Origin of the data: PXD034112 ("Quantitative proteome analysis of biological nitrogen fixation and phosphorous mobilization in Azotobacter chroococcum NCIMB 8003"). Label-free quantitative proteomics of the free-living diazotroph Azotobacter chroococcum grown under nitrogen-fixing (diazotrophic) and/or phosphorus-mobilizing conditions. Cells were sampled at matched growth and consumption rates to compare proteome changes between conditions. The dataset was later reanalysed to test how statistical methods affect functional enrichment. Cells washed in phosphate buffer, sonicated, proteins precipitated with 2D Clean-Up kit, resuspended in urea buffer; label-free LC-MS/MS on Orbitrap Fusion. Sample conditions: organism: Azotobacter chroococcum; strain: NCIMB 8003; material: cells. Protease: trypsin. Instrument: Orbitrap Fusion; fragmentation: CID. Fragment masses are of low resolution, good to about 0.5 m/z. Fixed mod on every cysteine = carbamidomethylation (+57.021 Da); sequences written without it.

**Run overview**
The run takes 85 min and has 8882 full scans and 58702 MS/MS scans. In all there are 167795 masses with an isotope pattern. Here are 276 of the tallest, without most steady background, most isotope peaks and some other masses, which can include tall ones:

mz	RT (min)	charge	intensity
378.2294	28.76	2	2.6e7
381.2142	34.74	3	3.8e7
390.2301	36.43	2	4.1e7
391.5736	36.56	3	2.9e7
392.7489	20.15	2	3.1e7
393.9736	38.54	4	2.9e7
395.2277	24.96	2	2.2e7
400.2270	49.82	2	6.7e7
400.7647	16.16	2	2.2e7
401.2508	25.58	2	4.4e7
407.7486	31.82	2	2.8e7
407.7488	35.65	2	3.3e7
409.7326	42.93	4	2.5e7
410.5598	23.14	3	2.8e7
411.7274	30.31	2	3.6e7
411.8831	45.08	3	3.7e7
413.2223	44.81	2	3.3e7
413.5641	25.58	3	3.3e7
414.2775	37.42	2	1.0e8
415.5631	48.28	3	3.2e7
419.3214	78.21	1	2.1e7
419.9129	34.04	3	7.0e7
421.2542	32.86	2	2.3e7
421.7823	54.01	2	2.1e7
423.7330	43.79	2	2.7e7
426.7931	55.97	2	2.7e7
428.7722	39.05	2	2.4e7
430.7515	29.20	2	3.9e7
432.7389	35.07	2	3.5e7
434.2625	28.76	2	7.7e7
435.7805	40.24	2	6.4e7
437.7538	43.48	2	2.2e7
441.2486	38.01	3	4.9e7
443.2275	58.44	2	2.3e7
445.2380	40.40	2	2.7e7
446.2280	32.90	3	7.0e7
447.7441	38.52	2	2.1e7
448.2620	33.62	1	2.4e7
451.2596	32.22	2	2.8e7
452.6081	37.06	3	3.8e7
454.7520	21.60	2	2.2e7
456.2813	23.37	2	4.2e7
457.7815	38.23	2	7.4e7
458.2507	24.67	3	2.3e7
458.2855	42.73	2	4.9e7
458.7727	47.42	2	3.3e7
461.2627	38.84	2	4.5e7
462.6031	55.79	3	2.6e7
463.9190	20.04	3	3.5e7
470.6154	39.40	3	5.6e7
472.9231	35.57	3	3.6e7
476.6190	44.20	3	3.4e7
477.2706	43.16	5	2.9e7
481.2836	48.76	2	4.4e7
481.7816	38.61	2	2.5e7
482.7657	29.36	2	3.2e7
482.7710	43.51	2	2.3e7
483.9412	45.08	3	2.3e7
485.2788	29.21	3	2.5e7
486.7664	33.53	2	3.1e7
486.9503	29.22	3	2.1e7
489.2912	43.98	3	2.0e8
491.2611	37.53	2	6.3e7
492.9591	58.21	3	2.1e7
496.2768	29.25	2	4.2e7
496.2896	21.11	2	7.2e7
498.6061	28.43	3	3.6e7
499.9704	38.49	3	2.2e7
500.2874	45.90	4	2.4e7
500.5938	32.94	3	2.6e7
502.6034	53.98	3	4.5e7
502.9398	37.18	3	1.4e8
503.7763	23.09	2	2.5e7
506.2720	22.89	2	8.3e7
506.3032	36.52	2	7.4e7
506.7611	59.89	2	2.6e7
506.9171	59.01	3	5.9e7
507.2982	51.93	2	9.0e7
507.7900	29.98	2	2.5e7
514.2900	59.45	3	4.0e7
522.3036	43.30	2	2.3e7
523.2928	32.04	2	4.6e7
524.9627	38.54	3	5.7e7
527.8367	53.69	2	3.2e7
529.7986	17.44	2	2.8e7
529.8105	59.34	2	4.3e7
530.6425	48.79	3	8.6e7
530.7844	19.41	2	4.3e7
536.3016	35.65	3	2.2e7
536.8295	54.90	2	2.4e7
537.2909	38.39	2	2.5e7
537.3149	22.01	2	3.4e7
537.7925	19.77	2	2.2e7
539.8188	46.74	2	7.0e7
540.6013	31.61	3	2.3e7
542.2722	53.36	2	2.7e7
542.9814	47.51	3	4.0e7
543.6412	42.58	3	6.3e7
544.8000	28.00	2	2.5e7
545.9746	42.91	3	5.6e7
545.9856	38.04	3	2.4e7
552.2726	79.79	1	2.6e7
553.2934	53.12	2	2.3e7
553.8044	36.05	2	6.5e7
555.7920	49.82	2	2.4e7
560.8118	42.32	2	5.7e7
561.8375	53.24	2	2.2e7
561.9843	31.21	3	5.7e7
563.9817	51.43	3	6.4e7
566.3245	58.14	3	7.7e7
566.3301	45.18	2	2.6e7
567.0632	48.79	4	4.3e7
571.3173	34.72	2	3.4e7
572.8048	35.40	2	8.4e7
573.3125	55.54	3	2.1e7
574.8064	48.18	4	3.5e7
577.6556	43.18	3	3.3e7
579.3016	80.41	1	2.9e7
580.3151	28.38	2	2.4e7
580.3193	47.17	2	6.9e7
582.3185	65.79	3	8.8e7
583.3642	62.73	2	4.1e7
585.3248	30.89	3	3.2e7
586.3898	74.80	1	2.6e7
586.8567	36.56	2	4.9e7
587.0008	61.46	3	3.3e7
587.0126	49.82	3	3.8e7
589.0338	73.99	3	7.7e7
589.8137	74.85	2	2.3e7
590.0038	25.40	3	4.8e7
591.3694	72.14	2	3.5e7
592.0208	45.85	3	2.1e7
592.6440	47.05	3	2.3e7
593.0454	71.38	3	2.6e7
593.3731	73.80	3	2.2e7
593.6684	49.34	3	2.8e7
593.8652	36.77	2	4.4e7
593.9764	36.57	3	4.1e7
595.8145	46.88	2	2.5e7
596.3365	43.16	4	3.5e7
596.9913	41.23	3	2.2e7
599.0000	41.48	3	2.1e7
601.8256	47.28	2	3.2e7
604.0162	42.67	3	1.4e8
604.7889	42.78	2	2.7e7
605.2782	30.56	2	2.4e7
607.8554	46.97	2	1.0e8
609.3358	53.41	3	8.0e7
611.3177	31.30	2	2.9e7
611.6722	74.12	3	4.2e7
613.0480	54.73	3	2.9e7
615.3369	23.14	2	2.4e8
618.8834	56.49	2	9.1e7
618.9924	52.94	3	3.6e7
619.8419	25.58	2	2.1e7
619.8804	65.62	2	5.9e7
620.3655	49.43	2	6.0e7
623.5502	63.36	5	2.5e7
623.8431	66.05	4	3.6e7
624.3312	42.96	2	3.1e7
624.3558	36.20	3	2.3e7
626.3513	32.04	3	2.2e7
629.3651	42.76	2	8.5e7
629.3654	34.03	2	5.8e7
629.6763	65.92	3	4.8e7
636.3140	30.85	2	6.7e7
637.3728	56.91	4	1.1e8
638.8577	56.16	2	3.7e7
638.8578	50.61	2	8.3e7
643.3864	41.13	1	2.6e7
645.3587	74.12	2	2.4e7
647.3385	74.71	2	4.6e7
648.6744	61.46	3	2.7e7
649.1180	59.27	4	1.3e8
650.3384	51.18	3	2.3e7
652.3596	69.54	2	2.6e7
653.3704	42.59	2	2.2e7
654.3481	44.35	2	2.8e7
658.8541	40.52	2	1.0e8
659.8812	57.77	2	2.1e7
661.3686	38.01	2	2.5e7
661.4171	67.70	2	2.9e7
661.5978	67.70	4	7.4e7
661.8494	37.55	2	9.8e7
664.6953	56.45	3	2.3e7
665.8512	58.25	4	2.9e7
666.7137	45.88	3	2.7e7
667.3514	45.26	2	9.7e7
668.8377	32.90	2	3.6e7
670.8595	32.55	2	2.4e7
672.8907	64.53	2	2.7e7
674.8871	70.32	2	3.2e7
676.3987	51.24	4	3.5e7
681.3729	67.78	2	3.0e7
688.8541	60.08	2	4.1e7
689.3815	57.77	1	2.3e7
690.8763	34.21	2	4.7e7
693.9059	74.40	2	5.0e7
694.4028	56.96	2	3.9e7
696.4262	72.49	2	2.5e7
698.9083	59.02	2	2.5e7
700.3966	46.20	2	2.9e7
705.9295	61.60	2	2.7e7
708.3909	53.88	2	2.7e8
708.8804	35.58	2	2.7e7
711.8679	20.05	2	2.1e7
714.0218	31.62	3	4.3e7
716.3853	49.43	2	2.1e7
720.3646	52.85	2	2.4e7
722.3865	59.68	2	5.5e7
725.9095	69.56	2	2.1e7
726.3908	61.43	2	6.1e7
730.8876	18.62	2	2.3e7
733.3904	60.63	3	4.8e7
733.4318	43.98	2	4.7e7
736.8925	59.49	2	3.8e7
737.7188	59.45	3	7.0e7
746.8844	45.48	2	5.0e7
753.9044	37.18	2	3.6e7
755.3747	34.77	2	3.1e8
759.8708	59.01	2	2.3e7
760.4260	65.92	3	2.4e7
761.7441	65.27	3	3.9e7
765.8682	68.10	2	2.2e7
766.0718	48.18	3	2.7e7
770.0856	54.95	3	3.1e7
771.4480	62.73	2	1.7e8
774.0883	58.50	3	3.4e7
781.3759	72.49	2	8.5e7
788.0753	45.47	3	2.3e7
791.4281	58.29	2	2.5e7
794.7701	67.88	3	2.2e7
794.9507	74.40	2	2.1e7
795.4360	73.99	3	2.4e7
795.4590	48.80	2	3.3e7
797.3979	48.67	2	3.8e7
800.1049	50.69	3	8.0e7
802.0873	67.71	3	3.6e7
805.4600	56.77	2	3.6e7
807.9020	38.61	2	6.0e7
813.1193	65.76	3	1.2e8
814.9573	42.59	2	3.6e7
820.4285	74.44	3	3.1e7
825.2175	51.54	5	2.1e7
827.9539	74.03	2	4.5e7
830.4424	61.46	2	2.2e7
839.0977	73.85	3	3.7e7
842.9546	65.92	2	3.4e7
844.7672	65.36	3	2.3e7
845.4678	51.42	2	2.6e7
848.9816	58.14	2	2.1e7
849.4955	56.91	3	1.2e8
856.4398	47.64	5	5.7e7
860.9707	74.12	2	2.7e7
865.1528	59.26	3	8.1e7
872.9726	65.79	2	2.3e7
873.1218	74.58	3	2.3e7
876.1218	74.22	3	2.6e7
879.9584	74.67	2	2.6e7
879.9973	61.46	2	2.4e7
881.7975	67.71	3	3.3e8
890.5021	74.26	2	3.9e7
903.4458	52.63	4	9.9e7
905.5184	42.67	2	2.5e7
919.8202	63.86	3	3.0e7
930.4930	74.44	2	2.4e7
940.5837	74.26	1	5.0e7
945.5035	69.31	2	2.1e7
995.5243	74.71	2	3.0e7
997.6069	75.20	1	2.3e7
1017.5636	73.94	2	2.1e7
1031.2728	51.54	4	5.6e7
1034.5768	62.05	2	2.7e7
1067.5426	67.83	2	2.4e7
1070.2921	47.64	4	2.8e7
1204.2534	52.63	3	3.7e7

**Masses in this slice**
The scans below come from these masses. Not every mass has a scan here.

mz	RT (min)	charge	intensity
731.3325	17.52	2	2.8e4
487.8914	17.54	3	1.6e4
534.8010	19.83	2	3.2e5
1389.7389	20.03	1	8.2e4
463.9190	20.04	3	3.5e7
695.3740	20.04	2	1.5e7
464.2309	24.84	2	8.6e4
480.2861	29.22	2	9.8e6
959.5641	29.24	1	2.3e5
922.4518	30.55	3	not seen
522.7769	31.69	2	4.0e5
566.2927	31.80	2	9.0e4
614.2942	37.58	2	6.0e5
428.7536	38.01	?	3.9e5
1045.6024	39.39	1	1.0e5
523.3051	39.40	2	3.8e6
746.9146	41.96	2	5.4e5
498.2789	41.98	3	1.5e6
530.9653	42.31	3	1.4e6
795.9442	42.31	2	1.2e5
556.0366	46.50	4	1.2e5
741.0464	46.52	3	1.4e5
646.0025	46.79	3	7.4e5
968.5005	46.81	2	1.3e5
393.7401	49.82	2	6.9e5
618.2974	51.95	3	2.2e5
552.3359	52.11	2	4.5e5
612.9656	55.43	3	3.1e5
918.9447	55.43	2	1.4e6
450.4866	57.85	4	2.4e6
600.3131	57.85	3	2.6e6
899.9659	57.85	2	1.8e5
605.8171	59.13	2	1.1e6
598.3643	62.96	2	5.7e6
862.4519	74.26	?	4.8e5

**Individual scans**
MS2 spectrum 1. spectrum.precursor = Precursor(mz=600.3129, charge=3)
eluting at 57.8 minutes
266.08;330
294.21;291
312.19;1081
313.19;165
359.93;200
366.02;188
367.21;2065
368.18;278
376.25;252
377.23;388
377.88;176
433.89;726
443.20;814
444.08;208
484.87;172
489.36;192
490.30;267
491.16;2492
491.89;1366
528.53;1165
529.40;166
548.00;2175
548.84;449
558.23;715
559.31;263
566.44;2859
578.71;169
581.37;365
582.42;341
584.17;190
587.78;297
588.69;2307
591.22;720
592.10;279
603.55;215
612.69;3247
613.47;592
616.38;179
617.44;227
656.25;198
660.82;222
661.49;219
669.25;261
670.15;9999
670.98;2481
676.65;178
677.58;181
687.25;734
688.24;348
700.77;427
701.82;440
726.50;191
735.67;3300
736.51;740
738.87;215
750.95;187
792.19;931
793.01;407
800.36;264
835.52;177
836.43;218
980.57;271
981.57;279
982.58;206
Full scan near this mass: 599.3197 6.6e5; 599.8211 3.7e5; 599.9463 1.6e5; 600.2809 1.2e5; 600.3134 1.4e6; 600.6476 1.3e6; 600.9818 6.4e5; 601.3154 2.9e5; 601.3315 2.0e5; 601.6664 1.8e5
Rank 1: ESLMDEIDIHELKAR 99%
Peak identities: y11^2 670.15 | y12^2 735.67 | y10^2 612.69 | y8^2 491.16 | y9^2 548.00 | y13^3 528.53 | b3-H2O 312.19 | y13^2 792.19 | b4-H2O 443.20 | b6-H2O 687.25 | y7^2 433.89 | b5-H2O 558.23 | b6-H2O 13C 688.24 | y8 981.57 | b7-H2O 800.36 | b5-H2O 13C 559.31 | b4-H2O 13C 444.08 | y8 13C 982.58

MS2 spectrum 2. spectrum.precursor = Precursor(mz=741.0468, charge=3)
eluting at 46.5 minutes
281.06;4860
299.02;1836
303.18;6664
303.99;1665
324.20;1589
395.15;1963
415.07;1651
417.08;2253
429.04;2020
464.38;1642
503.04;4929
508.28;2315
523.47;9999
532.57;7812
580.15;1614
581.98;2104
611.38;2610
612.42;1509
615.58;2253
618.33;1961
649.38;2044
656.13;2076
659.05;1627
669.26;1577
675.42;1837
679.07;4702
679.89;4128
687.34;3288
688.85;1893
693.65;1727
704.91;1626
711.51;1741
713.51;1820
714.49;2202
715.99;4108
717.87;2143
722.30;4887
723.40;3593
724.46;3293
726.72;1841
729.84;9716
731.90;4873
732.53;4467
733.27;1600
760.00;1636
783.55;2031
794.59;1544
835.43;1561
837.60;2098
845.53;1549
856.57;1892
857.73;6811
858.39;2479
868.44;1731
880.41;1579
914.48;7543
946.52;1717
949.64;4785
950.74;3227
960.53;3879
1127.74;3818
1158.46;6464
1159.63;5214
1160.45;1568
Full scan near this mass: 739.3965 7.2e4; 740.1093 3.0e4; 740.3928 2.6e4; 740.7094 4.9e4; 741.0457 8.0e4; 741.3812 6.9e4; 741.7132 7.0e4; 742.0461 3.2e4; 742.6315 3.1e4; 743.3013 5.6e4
Rank 1: EGHALGNRLDPDTLNSLDQR 99%
Peak identities: b10^2 532.57 | y15^2 857.73 | y2 303.18 | y10 1158.46 | y10 13C 1159.63 | y17^2 949.64 | b7 or y18^3 679.07 | y6 732.53 | b5 508.28 | b4 395.15 | y5 618.33 | b13^2 688.85 | y12^2 693.65 | y8 946.52 | b3 324.20 | b8 835.43 | y7 845.53

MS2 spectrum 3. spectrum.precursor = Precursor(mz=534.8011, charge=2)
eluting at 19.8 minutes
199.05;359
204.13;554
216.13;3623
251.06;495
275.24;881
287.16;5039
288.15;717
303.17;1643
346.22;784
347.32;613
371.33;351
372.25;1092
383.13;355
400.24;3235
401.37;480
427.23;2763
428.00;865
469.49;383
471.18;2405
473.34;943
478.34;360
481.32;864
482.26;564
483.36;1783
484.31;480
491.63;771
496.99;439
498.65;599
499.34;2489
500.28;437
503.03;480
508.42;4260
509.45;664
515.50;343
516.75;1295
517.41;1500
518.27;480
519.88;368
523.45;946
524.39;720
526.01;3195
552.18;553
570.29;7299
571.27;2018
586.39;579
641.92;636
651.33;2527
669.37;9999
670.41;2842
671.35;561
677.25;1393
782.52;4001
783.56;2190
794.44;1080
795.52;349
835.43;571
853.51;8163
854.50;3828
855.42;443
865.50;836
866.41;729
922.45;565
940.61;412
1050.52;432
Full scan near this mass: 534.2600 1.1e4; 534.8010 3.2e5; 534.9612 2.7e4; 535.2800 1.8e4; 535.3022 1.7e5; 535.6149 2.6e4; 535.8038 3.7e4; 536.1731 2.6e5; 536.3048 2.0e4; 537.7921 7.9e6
Rank 1: SQALVSHAAGK 99%
Peak identities: y7 669.37 | y9 853.51 | y6 570.29 | b3 287.16 | y8 782.52 | y9 13C 854.50 | b2 216.13 | b4 400.24 | parent-H2O^2 526.01 | y7 13C 670.41 | y9^2 427.23 | y7-H2O 651.33 | b5 499.34 | y8 13C 783.56 | y6 13C 571.27 | y5 483.36 | a4 372.25 | b8 794.44 | y3 275.24 | b5-H2O 481.32 | b9 865.50 | y4 346.22 | b6 586.39 | y9-H2O 835.43 | b10 922.45 | y2 204.13 | b4 13C 401.37 | y5 13C 484.31 | b5 13C 500.28 | b2-NH3 199.05 | b4-NH3 383.13 | b8 13C 795.52

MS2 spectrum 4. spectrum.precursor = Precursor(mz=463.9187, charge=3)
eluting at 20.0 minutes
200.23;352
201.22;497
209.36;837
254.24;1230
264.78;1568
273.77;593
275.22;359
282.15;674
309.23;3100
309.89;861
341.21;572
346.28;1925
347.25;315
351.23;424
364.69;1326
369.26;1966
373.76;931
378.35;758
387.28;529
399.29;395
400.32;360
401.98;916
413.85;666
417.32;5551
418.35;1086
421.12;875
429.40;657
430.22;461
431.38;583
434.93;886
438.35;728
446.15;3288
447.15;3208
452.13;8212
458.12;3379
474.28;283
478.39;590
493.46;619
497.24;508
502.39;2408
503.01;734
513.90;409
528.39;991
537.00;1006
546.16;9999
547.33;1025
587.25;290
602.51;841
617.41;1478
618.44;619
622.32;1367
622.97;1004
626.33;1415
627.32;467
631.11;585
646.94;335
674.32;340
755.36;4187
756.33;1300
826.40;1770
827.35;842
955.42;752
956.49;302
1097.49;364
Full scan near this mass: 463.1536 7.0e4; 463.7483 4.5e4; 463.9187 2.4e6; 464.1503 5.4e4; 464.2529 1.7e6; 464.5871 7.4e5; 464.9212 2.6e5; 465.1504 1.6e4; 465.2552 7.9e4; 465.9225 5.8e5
Rank 1: EGISKEEAEAAKK 99%
Peak identities: y5 or y10^2 546.16 | y4 417.32 | b7-H2O 755.36 | parent-H2O^3 458.12 | y6^2 309.23 | y9^2 502.39 | b4-H2O 369.26 | y3 346.28 | b8-H2O 826.40 | y6 617.41 | b6-H2O 626.33 | y7-H2O^2 or y10^3 364.69 | b7-H2O 13C 756.33 | y4 13C 418.35 | y10-H2O^2 537.00 | y5-H2O 528.39 | y7^2 373.76 | y11^3 401.98 | y12^3 421.12 | b8-H2O 13C 827.35 | y11^2 602.51 | y4^2 209.36 | b9-H2O 955.42 | y8^2 438.35 | b3-H2O 282.15 | y6 13C 618.44 | y5^2 273.77 | y12^2 631.11 | b5-H2O 497.24 | b6-H2O 13C 627.32 | y4-H2O 399.29 | y2 275.22

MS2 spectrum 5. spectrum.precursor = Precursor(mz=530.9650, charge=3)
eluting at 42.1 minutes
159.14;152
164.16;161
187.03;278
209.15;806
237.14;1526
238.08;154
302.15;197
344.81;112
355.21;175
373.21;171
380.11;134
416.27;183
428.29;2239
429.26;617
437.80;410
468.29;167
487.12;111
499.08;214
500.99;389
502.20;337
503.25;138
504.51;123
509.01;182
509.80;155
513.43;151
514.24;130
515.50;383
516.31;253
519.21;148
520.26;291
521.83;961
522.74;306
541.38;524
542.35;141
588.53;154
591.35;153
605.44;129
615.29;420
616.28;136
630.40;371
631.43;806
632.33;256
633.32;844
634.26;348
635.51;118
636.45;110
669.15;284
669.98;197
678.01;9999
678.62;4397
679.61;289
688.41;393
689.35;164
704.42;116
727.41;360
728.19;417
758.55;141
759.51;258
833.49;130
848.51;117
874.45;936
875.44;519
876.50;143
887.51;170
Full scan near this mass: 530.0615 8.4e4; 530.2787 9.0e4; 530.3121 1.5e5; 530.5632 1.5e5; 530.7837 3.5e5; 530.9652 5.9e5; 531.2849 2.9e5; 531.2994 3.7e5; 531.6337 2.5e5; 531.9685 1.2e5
Rank 1: HVPGAELEKDVLQR 98%
Peak identities: y12^2 678.01 | b2 237.14 | a2 209.15 | y8^2 500.99 | y4 515.50 | y5 630.40 | y13^2 727.41

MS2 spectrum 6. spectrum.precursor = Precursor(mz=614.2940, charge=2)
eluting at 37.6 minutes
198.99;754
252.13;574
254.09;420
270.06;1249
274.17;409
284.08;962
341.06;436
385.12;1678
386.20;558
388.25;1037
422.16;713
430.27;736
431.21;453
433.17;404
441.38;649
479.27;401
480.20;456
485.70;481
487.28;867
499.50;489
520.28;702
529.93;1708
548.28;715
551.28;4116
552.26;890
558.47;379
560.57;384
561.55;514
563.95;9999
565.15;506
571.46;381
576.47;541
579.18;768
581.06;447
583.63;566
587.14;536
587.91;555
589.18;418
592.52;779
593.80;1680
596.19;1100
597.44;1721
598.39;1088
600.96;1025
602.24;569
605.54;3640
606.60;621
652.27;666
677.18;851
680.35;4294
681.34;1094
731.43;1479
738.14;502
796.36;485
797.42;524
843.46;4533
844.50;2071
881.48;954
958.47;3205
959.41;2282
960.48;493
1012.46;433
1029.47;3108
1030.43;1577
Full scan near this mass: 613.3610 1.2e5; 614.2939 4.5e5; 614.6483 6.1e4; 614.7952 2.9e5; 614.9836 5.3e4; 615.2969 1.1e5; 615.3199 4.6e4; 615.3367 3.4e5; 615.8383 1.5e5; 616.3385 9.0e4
Rank 1: TPADYEYNVR 99%
Peak identities: y9^2 563.95 | y6 843.46 | y5 680.35 | y4 551.28 | parent-H2O^2 605.54 | y7 958.47 | y8 1029.47 | y7 13C 959.41 | y6 13C 844.50 | b4 385.12 | y8 13C 1030.43 | b3 270.06 | y5 13C 681.34 | y3 388.25 | y4 13C 552.26 | b6 677.18 | b2 198.99 | b5 548.28 | a5 520.28 | b3-H2O 252.13 | b4 13C 386.20 | y8-NH3 1012.46 | y2 274.17

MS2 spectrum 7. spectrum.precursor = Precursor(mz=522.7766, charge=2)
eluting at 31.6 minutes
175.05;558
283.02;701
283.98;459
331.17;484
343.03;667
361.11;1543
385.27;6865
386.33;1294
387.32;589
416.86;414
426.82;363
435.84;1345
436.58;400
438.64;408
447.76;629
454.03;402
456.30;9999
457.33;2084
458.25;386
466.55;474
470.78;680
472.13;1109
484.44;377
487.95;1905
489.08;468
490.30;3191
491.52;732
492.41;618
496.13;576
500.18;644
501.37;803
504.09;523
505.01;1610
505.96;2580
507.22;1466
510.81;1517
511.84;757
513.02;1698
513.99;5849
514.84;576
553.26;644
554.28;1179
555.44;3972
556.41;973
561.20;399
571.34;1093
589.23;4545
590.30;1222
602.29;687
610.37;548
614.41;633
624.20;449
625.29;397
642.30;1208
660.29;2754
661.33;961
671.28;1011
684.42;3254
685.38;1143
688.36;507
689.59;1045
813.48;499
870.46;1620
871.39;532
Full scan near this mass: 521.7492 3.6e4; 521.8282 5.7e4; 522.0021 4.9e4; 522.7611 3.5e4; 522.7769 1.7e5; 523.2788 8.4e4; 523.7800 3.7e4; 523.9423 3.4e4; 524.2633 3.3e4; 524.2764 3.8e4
Rank 1: SSGEEVAPLR 99%
Peak identities: y4 456.30 | y3 385.27 | parent-H2O^2 513.99 | b6 589.23 | y5 555.44 | y6 684.42 | b5 490.30 | b7 660.29 | y4 13C 457.33 | y8 or b9 870.46 | b4 361.11 | y8^2 435.84 | y3 13C 386.33 | b6 13C 590.30 | b7-H2O 642.30 | y6 13C 685.38 | b5-H2O 472.13 | b6-H2O 571.34 | y5 13C 556.41 | b7 13C 661.33 | y7 813.48

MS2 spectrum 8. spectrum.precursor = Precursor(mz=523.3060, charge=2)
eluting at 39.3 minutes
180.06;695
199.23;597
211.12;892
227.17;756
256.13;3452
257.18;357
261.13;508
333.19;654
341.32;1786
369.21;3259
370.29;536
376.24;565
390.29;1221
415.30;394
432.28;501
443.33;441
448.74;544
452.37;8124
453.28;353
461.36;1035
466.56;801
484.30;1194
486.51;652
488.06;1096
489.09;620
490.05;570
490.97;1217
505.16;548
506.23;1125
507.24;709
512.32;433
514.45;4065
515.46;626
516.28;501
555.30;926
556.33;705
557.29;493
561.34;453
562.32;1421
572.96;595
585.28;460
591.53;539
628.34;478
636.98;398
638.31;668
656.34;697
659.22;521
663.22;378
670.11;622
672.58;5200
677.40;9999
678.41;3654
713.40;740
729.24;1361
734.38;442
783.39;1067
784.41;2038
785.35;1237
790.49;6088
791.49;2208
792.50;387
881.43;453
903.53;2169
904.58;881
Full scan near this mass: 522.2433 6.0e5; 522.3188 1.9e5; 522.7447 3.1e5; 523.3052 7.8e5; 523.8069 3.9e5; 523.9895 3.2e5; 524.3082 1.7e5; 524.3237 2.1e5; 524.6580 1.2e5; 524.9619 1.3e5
Rank 1: AALIDTAGSVK 99%
Peak identities: y7 677.40 | y9^2 452.37 | y8 790.49 | parent-H2O^2 514.45 | y7 13C 678.41 | b3 256.13 | b4 369.21 | y8 13C 791.49 | y9 903.53 | a4 341.32 | y6 562.32 | y4 390.29 | b5 484.30 | y10^2 488.06 | y5 461.36 | y9 13C 904.58 | b8 713.40 | b7 656.34 | b7-H2O 638.31 | y3 333.19 | b4 13C 370.29 | a7 628.34 | b6 585.28 | b10-H2O 881.43 | y5-H2O 443.33

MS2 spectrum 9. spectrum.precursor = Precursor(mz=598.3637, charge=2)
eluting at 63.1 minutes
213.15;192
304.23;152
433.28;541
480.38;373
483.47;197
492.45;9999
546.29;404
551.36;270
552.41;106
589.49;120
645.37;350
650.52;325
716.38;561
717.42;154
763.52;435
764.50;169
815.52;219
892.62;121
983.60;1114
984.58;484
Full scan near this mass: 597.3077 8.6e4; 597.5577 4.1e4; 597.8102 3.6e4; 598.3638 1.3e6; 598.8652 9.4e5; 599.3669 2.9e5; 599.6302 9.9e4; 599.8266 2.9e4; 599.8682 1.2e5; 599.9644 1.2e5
Rank 1: VLPAVAVLEER 99%
Peak identities: y9^2 492.45 | y9 983.60 | y6 716.38 | y3 433.28 | y9 13C 984.58 | b8 763.52 | y4 546.29 | b5 480.38 | y5 645.37 | b7 650.52 | b6 551.36 | y7 815.52 | b8 13C 764.50 | y6 13C 717.42 | y2 304.23 | b9 892.62 | b6 13C 552.41

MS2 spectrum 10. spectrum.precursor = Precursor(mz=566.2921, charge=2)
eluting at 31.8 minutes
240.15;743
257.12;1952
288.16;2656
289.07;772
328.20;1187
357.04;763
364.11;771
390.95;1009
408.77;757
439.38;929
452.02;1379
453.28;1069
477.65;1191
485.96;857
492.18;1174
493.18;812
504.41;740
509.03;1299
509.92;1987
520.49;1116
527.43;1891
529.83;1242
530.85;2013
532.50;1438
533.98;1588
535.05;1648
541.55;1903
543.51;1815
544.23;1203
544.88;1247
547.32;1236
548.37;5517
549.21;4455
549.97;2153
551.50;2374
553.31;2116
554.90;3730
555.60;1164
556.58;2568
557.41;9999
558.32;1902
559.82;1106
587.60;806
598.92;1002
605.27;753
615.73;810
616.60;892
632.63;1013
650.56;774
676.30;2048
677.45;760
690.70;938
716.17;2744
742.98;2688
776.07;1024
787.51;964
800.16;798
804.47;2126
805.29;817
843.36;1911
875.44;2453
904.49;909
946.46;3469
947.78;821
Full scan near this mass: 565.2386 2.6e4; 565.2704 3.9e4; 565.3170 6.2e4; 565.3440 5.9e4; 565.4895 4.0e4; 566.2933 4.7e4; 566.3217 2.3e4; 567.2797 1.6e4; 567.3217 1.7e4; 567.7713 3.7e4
Rank 1: NAAAQALEDTK 99%
Peak identities: parent-H2O^2 557.41 | y9 946.46 | y8 875.44 | y7 804.47 | y6 676.30 | b3 257.12 | b4 328.20 | y4 492.18 | y7 13C 805.29 | y6 13C 677.45 | y5 605.27 | b3-NH3 240.15

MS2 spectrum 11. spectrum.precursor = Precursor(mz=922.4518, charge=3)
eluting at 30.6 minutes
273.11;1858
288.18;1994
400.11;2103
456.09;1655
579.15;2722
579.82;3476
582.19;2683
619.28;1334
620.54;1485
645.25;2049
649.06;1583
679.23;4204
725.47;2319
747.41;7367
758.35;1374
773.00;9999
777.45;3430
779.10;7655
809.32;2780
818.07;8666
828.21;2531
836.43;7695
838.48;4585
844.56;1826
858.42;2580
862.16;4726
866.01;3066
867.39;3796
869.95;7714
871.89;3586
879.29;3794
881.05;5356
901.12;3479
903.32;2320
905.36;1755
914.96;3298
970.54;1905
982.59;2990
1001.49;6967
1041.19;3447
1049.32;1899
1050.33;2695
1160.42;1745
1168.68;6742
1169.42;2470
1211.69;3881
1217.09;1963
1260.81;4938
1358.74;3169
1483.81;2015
Rank 1: none found

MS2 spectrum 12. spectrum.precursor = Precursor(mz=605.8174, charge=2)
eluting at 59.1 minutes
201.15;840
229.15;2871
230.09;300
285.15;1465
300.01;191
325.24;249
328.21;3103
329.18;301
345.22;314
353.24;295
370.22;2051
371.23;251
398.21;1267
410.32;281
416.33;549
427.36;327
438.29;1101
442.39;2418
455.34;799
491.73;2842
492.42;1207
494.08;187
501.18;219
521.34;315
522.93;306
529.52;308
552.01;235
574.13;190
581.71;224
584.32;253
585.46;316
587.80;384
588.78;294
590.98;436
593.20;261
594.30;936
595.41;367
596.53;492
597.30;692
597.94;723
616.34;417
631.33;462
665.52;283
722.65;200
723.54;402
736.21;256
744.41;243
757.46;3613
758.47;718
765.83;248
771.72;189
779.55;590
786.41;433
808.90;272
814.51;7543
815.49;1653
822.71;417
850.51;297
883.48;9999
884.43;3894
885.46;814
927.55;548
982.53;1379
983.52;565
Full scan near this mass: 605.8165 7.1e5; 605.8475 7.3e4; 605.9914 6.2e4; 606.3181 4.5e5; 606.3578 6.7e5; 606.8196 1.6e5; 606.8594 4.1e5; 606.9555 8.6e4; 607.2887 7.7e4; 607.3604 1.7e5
Rank 1: VEVPGLDYYR 98%
Peak identities: y7 883.48 | y7 13C 884.43 | b3 328.21 | b2 229.15 | y8^2 491.73 | y7^2 442.39 | y8 982.53 | a2 201.15 | y8 13C 983.52 | y6 786.41 | y4 616.34 | y3 501.18

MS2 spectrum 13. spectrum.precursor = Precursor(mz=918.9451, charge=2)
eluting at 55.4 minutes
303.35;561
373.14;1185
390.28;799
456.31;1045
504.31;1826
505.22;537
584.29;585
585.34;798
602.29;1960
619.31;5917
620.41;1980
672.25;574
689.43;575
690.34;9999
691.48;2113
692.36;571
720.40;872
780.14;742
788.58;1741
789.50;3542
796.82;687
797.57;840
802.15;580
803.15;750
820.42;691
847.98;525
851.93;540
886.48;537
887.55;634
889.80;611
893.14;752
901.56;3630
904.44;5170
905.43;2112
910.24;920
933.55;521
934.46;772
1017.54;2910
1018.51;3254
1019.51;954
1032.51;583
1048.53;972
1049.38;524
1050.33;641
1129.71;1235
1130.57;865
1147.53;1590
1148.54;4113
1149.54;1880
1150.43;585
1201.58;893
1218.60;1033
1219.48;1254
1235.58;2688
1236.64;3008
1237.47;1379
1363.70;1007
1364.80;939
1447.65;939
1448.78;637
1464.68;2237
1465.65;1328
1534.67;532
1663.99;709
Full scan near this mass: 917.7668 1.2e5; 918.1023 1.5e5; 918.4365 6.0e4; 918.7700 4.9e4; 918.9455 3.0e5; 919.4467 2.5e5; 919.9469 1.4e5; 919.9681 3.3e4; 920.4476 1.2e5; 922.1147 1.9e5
Rank 1: MIQTQSMLDVADNSGAR 99%
Peak identities: y7 690.34 | y6 619.31 | y9 904.44 | y11 1148.54 | y8 789.50 | y10 1017.54 | y12 1235.58 | y14 1464.68 | y7 13C 691.48 | y9 13C 905.43 | y6 13C 620.41 | b5 602.29 | y11 13C 1149.54 | y5 504.31 | b10 1147.53 | y14 13C 1465.65 | b3 373.14 | b4-H2O 456.31 | b11 1218.60 | y13 1363.70 | b9 1048.53 | y13 13C 1364.80 | b13 1447.65 | parent-H2O^2 910.24 | b11-NH3 1201.58 | y4 390.28 | b5-NH3 585.34 | b7 820.42 | y15^2 796.82 | b13 13C 1448.78 | y9-NH3 887.55 | b5-H2O 584.29 | b6 689.43 | y3 303.35 | y9-H2O 886.48 | y5 13C 505.22 | b14 1534.67 | b9 13C 1049.38 | b8 933.55

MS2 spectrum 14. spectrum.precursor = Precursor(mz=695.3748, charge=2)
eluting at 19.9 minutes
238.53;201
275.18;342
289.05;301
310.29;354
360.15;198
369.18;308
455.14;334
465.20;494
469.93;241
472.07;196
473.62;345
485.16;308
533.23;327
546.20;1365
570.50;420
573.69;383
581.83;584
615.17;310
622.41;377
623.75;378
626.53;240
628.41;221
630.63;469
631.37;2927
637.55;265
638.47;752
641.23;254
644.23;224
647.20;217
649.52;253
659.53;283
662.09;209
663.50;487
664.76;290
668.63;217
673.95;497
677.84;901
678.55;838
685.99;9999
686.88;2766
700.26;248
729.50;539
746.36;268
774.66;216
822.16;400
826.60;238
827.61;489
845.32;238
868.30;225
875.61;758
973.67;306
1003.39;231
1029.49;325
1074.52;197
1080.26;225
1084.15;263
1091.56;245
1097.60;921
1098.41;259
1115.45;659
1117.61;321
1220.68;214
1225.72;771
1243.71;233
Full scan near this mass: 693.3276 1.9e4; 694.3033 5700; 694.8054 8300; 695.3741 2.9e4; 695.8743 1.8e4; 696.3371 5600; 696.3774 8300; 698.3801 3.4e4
Rank 1: EGISKEEAEAAKK 99%
Peak identities: parent-H2O^2 685.99 | y5 546.20 | b11-H2O 1097.60 | b11 1115.45 | y2 275.18 | b4-H2O 369.18 | y7 746.36 | y9 1003.39 | b6 644.23

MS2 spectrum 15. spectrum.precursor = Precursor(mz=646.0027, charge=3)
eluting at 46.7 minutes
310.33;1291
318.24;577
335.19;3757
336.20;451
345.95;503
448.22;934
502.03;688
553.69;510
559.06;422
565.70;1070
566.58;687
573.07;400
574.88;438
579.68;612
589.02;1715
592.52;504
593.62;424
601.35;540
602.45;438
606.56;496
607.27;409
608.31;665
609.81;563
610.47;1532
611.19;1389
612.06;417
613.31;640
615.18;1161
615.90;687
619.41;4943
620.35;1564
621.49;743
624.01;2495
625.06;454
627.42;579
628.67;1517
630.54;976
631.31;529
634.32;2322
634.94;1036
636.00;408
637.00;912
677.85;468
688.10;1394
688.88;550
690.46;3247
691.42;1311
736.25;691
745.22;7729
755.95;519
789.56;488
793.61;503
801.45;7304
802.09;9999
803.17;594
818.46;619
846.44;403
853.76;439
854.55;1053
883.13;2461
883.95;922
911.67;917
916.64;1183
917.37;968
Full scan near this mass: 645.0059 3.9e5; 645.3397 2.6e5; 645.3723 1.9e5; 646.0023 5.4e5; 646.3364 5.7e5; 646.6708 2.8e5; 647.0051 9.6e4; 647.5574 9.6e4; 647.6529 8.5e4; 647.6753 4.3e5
Rank 1: NGYLDEQQRAAAPAIYR 90%
Peak identities: y13^2 745.22 | y14^2 801.45 | y5 619.41 | b3 335.19 | y6 690.46 | b11^2 624.01 | y15^2 883.13 | y5 13C 620.35 | y6 13C 691.42 | y5^2 310.33 | b4 448.22 | y16^2 911.67 | y10^2 559.06

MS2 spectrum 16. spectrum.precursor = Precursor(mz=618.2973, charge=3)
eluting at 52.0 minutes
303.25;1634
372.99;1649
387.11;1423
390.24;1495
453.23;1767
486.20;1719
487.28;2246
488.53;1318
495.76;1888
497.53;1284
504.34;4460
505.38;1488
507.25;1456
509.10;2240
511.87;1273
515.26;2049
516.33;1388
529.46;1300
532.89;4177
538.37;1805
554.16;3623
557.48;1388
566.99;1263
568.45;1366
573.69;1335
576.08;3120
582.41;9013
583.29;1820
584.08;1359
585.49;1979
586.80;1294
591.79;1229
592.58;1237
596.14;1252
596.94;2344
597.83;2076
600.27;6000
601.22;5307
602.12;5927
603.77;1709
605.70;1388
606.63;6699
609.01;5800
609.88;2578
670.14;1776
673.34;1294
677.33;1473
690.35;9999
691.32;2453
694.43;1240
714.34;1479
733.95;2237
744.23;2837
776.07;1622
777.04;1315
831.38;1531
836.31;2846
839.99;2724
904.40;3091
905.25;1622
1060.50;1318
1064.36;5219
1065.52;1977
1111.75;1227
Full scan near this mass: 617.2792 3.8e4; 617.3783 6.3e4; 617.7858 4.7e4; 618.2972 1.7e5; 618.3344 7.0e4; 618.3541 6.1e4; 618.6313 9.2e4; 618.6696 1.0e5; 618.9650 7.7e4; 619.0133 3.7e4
Relative to scan 13, the neutral mass is about 15.99 Da heavier. The peaks in common include that scan's y3, y4, y5, y7 and y9. Shifted by that mass: that scan's b7 to 836.31, b9 to 1064.36.
Rank 1: M[+15.9949]IQTQSMLDVADNSGAR 80% / MIQTQSM[+15.9949]LDVADNSGAR 10%
Localization is not certain.
Peak identities for the first candidate: y7 690.35 | b10^2 582.41 | b5-H2O 600.27 | b11-H2O^2 609.01 | b9 1064.36 | y5 504.34 | b9^2 532.89 | y9 904.40 | b7 836.31 | b16^2 839.99 | y7 13C 691.32 | b9 13C 1065.52 | y5-H2O 486.20 | y3 303.25 | b14^2 776.07 | y9 13C 905.25 | y4 390.24 | y5 13C 505.38 | a6 677.33

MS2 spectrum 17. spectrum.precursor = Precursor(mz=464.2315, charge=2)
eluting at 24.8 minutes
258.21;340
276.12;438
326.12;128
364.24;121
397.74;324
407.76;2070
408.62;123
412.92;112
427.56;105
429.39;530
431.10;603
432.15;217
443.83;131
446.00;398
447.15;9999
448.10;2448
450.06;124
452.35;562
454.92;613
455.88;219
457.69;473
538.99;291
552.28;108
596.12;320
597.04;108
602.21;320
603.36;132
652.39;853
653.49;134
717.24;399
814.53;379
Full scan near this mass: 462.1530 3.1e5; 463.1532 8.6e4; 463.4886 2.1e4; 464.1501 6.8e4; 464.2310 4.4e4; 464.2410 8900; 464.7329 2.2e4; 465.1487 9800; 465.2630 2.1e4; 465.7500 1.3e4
Rank 1: IPDPNDEK 75%
Peak identities: y7^2 407.76 | b6 652.39 | y2 276.12 | y6 717.24 | y2-H2O 258.21 | y5 602.21 | b6 13C 653.49 | y5 13C 603.36 | b3 326.12

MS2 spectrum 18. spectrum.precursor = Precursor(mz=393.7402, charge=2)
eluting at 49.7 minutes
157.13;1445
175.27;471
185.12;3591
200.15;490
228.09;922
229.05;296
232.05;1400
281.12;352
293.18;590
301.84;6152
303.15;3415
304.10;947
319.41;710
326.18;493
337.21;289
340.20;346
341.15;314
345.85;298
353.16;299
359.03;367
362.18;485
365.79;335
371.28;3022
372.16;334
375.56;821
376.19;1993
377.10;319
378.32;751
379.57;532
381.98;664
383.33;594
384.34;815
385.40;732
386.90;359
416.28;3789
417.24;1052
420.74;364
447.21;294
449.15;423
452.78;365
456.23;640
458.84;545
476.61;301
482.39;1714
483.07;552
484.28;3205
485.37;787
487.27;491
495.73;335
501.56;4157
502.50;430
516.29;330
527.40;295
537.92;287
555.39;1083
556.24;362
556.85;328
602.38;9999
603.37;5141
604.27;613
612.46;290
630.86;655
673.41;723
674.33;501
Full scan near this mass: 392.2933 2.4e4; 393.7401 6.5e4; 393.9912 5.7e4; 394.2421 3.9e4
Rank 1: LAWLAGR 99%
Peak identities: y5 602.38 | y5^2 301.84 | y5 13C 603.37 | y4 416.28 | b2 185.12 | y3 303.15 | b4 484.28 | b3 371.28 | a2 or y1-H2O 157.13 | y2 232.05 | b5 555.39 | y4 13C 417.24 | b4 13C 485.37 | y6 673.41 | y1 175.27 | b5 13C 556.24 | b3 13C 372.16 | b3-H2O 353.16 | b6 612.46

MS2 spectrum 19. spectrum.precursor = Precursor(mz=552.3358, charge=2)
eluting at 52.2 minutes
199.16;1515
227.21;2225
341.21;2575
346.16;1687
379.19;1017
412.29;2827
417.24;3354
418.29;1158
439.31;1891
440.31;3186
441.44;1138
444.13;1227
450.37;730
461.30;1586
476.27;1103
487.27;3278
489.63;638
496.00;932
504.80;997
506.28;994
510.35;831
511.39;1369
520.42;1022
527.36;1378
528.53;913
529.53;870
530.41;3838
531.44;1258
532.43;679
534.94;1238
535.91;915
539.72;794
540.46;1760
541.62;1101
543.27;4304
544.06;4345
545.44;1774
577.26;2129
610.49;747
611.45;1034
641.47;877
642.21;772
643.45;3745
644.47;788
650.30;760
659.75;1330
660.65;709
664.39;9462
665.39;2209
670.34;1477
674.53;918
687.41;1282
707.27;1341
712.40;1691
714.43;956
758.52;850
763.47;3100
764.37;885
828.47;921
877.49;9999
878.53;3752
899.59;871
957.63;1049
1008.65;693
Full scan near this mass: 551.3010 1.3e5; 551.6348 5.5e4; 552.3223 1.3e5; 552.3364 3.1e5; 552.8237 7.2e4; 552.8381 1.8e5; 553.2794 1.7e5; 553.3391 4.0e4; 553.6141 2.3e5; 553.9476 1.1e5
Rank 1: LLNVSAM[+15.9949]VLK 99%
Peak identities: y8 877.49 | y6 664.39 | parent-H2O^2 543.27 | y8 13C 878.53 | b4 440.31 | y7 763.47 | a4 412.29 | b3 341.21 | b2 227.21 | y6 13C 665.39 | y5 577.26 | y8^2 439.31 | a2 199.16 | b5 527.36 | b4 13C 441.44 | b9 957.63 | y4 506.28 | y9^2 496.00 | y7 13C 764.37 | b5-NH3 510.35

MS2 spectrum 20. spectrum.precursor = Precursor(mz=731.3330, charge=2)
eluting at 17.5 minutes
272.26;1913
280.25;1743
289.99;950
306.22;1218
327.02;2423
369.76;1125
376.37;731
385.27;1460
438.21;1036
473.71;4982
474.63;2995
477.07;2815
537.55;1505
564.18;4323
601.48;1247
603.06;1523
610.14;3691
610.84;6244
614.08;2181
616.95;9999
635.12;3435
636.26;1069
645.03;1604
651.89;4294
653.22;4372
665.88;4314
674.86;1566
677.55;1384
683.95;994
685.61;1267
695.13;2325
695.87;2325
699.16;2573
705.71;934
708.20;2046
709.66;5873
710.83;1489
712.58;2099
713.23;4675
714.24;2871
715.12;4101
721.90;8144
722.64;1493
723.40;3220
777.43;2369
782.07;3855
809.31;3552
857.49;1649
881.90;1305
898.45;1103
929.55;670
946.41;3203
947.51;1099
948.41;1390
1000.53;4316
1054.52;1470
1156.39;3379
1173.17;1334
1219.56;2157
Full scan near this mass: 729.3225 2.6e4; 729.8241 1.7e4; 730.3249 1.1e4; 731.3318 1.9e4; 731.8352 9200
Rank 1: LESAEHCASTSNR 85%
Peak identities: parent-H2O^2 721.90 | y5 564.18 | y11^2 610.14 | y6 635.12 | y4 477.07 | y11 1219.56 | y12^2 674.86 | b11 1173.17 | y6 13C 636.26 | y3 376.37

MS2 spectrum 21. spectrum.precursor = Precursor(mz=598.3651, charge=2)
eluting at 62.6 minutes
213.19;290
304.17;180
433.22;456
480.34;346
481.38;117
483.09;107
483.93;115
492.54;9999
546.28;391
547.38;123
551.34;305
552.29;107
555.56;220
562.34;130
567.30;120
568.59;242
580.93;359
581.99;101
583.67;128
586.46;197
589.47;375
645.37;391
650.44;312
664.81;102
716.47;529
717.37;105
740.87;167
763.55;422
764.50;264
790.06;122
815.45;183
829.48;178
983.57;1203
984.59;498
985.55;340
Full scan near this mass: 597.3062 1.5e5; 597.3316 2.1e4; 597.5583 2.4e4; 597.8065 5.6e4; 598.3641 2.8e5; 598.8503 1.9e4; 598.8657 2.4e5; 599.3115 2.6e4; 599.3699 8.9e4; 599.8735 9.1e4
Same precursor as scan 9. Recurring here: that scan's b8, y2, y3, y4, y5, y6, y9 and y9^2.
Rank 1: VLPAVAVLEER 99%
Peak identities: y9^2 492.54 | y9 983.57 | y6 716.47 | y9 13C 984.59 | y3 433.22 | b8 763.55 | y4 546.28 | y5 645.37 | parent-H2O^2 589.47 | b5 480.34 | b7 650.44 | b6 551.34 | b2 213.19 | b8 13C 764.50 | y2 304.17 | y4 13C 547.38 | b5 13C 481.38 | b6 13C 552.29 | y6 13C 717.37

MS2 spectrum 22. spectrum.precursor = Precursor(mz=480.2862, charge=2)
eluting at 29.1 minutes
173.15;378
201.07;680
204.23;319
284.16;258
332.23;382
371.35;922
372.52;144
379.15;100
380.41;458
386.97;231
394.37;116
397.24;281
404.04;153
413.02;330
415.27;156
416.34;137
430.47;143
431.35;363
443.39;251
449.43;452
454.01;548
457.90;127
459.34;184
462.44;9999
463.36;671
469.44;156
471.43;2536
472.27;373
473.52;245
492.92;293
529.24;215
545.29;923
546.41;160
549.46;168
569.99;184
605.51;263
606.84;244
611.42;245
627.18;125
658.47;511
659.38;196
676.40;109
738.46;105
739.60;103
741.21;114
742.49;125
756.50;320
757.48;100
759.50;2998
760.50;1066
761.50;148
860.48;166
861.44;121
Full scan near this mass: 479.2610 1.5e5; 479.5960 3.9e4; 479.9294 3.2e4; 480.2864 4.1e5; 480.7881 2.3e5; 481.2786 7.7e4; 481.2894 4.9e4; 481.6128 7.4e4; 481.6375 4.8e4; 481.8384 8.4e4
Rank 1: VTTLNVQGK 99%
Peak identities: y7 759.50 | parent-H2O^2 471.43 | y7 13C 760.50 | y5 545.29 | y7-H2O^2 371.35 | b2 201.07 | y6 658.47 | y7^2 380.41 | y3 332.23 | a2 173.15 | y4 431.35 | b7 756.50 | y2 204.23 | b4-H2O 397.24 | b3-H2O 284.16 | b6-NH3 611.42 | b5 529.24 | y6 13C 659.38 | y5 13C 546.41 | b7 13C 757.48

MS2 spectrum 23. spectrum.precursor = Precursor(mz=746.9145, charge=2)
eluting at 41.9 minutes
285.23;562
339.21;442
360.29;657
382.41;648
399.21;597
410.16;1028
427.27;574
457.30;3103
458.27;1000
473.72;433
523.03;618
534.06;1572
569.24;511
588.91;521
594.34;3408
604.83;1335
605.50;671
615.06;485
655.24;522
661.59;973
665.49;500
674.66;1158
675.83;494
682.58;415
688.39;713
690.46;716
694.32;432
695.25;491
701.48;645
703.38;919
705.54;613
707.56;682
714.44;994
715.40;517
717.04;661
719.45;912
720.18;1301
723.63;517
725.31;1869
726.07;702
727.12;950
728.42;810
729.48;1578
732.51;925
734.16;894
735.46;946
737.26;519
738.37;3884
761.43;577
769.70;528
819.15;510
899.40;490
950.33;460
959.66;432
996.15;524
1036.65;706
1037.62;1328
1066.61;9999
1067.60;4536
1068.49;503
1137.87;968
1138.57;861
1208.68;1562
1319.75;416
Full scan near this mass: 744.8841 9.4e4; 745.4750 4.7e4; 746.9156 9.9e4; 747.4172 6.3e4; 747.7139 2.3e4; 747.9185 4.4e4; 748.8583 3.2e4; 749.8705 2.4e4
Rank 1: NGIAAPYVIHPGQR 99%
Peak identities: y9 1066.61 | y9 13C 1067.60 | y5 594.34 | y4 457.30 | y9^2 534.06 | y11 1208.68 | y11^2 604.83 | b5-NH3 410.16 | y4 13C 458.27 | y12^2 661.59 | b10 1036.65 | y6 707.56 | y3 360.29 | a5 399.21 | b5 427.27 | b9 899.40 | b4-NH3 339.21

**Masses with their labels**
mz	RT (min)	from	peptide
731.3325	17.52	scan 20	LESAEHCASTSNR
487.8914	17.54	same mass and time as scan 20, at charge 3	LESAEHCASTSNR
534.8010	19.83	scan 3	SQALVSHAAGK
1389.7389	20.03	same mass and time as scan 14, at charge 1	EGISKEEAEAAKK
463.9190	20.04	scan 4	EGISKEEAEAAKK
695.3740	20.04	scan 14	EGISKEEAEAAKK
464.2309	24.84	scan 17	IPDPNDEK (uncertain)
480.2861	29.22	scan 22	VTTLNVQGK
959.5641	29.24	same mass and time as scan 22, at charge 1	VTTLNVQGK
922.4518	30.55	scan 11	unlabelled
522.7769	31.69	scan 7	SSGEEVAPLR
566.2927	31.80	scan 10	NAAAQALEDTK
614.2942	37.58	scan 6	TPADYEYNVR
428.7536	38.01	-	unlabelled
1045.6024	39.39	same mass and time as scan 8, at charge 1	AALIDTAGSVK
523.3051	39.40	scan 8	AALIDTAGSVK
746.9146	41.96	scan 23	NGIAAPYVIHPGQR
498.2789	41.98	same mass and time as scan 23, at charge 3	NGIAAPYVIHPGQR
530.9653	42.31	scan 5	HVPGAELEKDVLQR
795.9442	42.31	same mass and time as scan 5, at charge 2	HVPGAELEKDVLQR
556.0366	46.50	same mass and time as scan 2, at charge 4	EGHALGNRLDPDTLNSLDQR
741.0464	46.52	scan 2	EGHALGNRLDPDTLNSLDQR
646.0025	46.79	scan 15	NGYLDEQQRAAAPAIYR
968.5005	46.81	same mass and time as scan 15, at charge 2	NGYLDEQQRAAAPAIYR
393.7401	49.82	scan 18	LAWLAGR
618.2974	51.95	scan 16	M[+15.9949]IQTQSMLDVADNSGAR (site uncertain)
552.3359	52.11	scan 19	LLNVSAM[+15.9949]VLK
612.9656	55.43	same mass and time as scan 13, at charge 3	MIQTQSMLDVADNSGAR
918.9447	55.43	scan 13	MIQTQSMLDVADNSGAR
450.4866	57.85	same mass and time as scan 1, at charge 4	ESLMDEIDIHELKAR
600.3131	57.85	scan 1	ESLMDEIDIHELKAR
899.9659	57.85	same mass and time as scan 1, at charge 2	ESLMDEIDIHELKAR
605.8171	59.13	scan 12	VEVPGLDYYR
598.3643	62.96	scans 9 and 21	VLPAVAVLEER
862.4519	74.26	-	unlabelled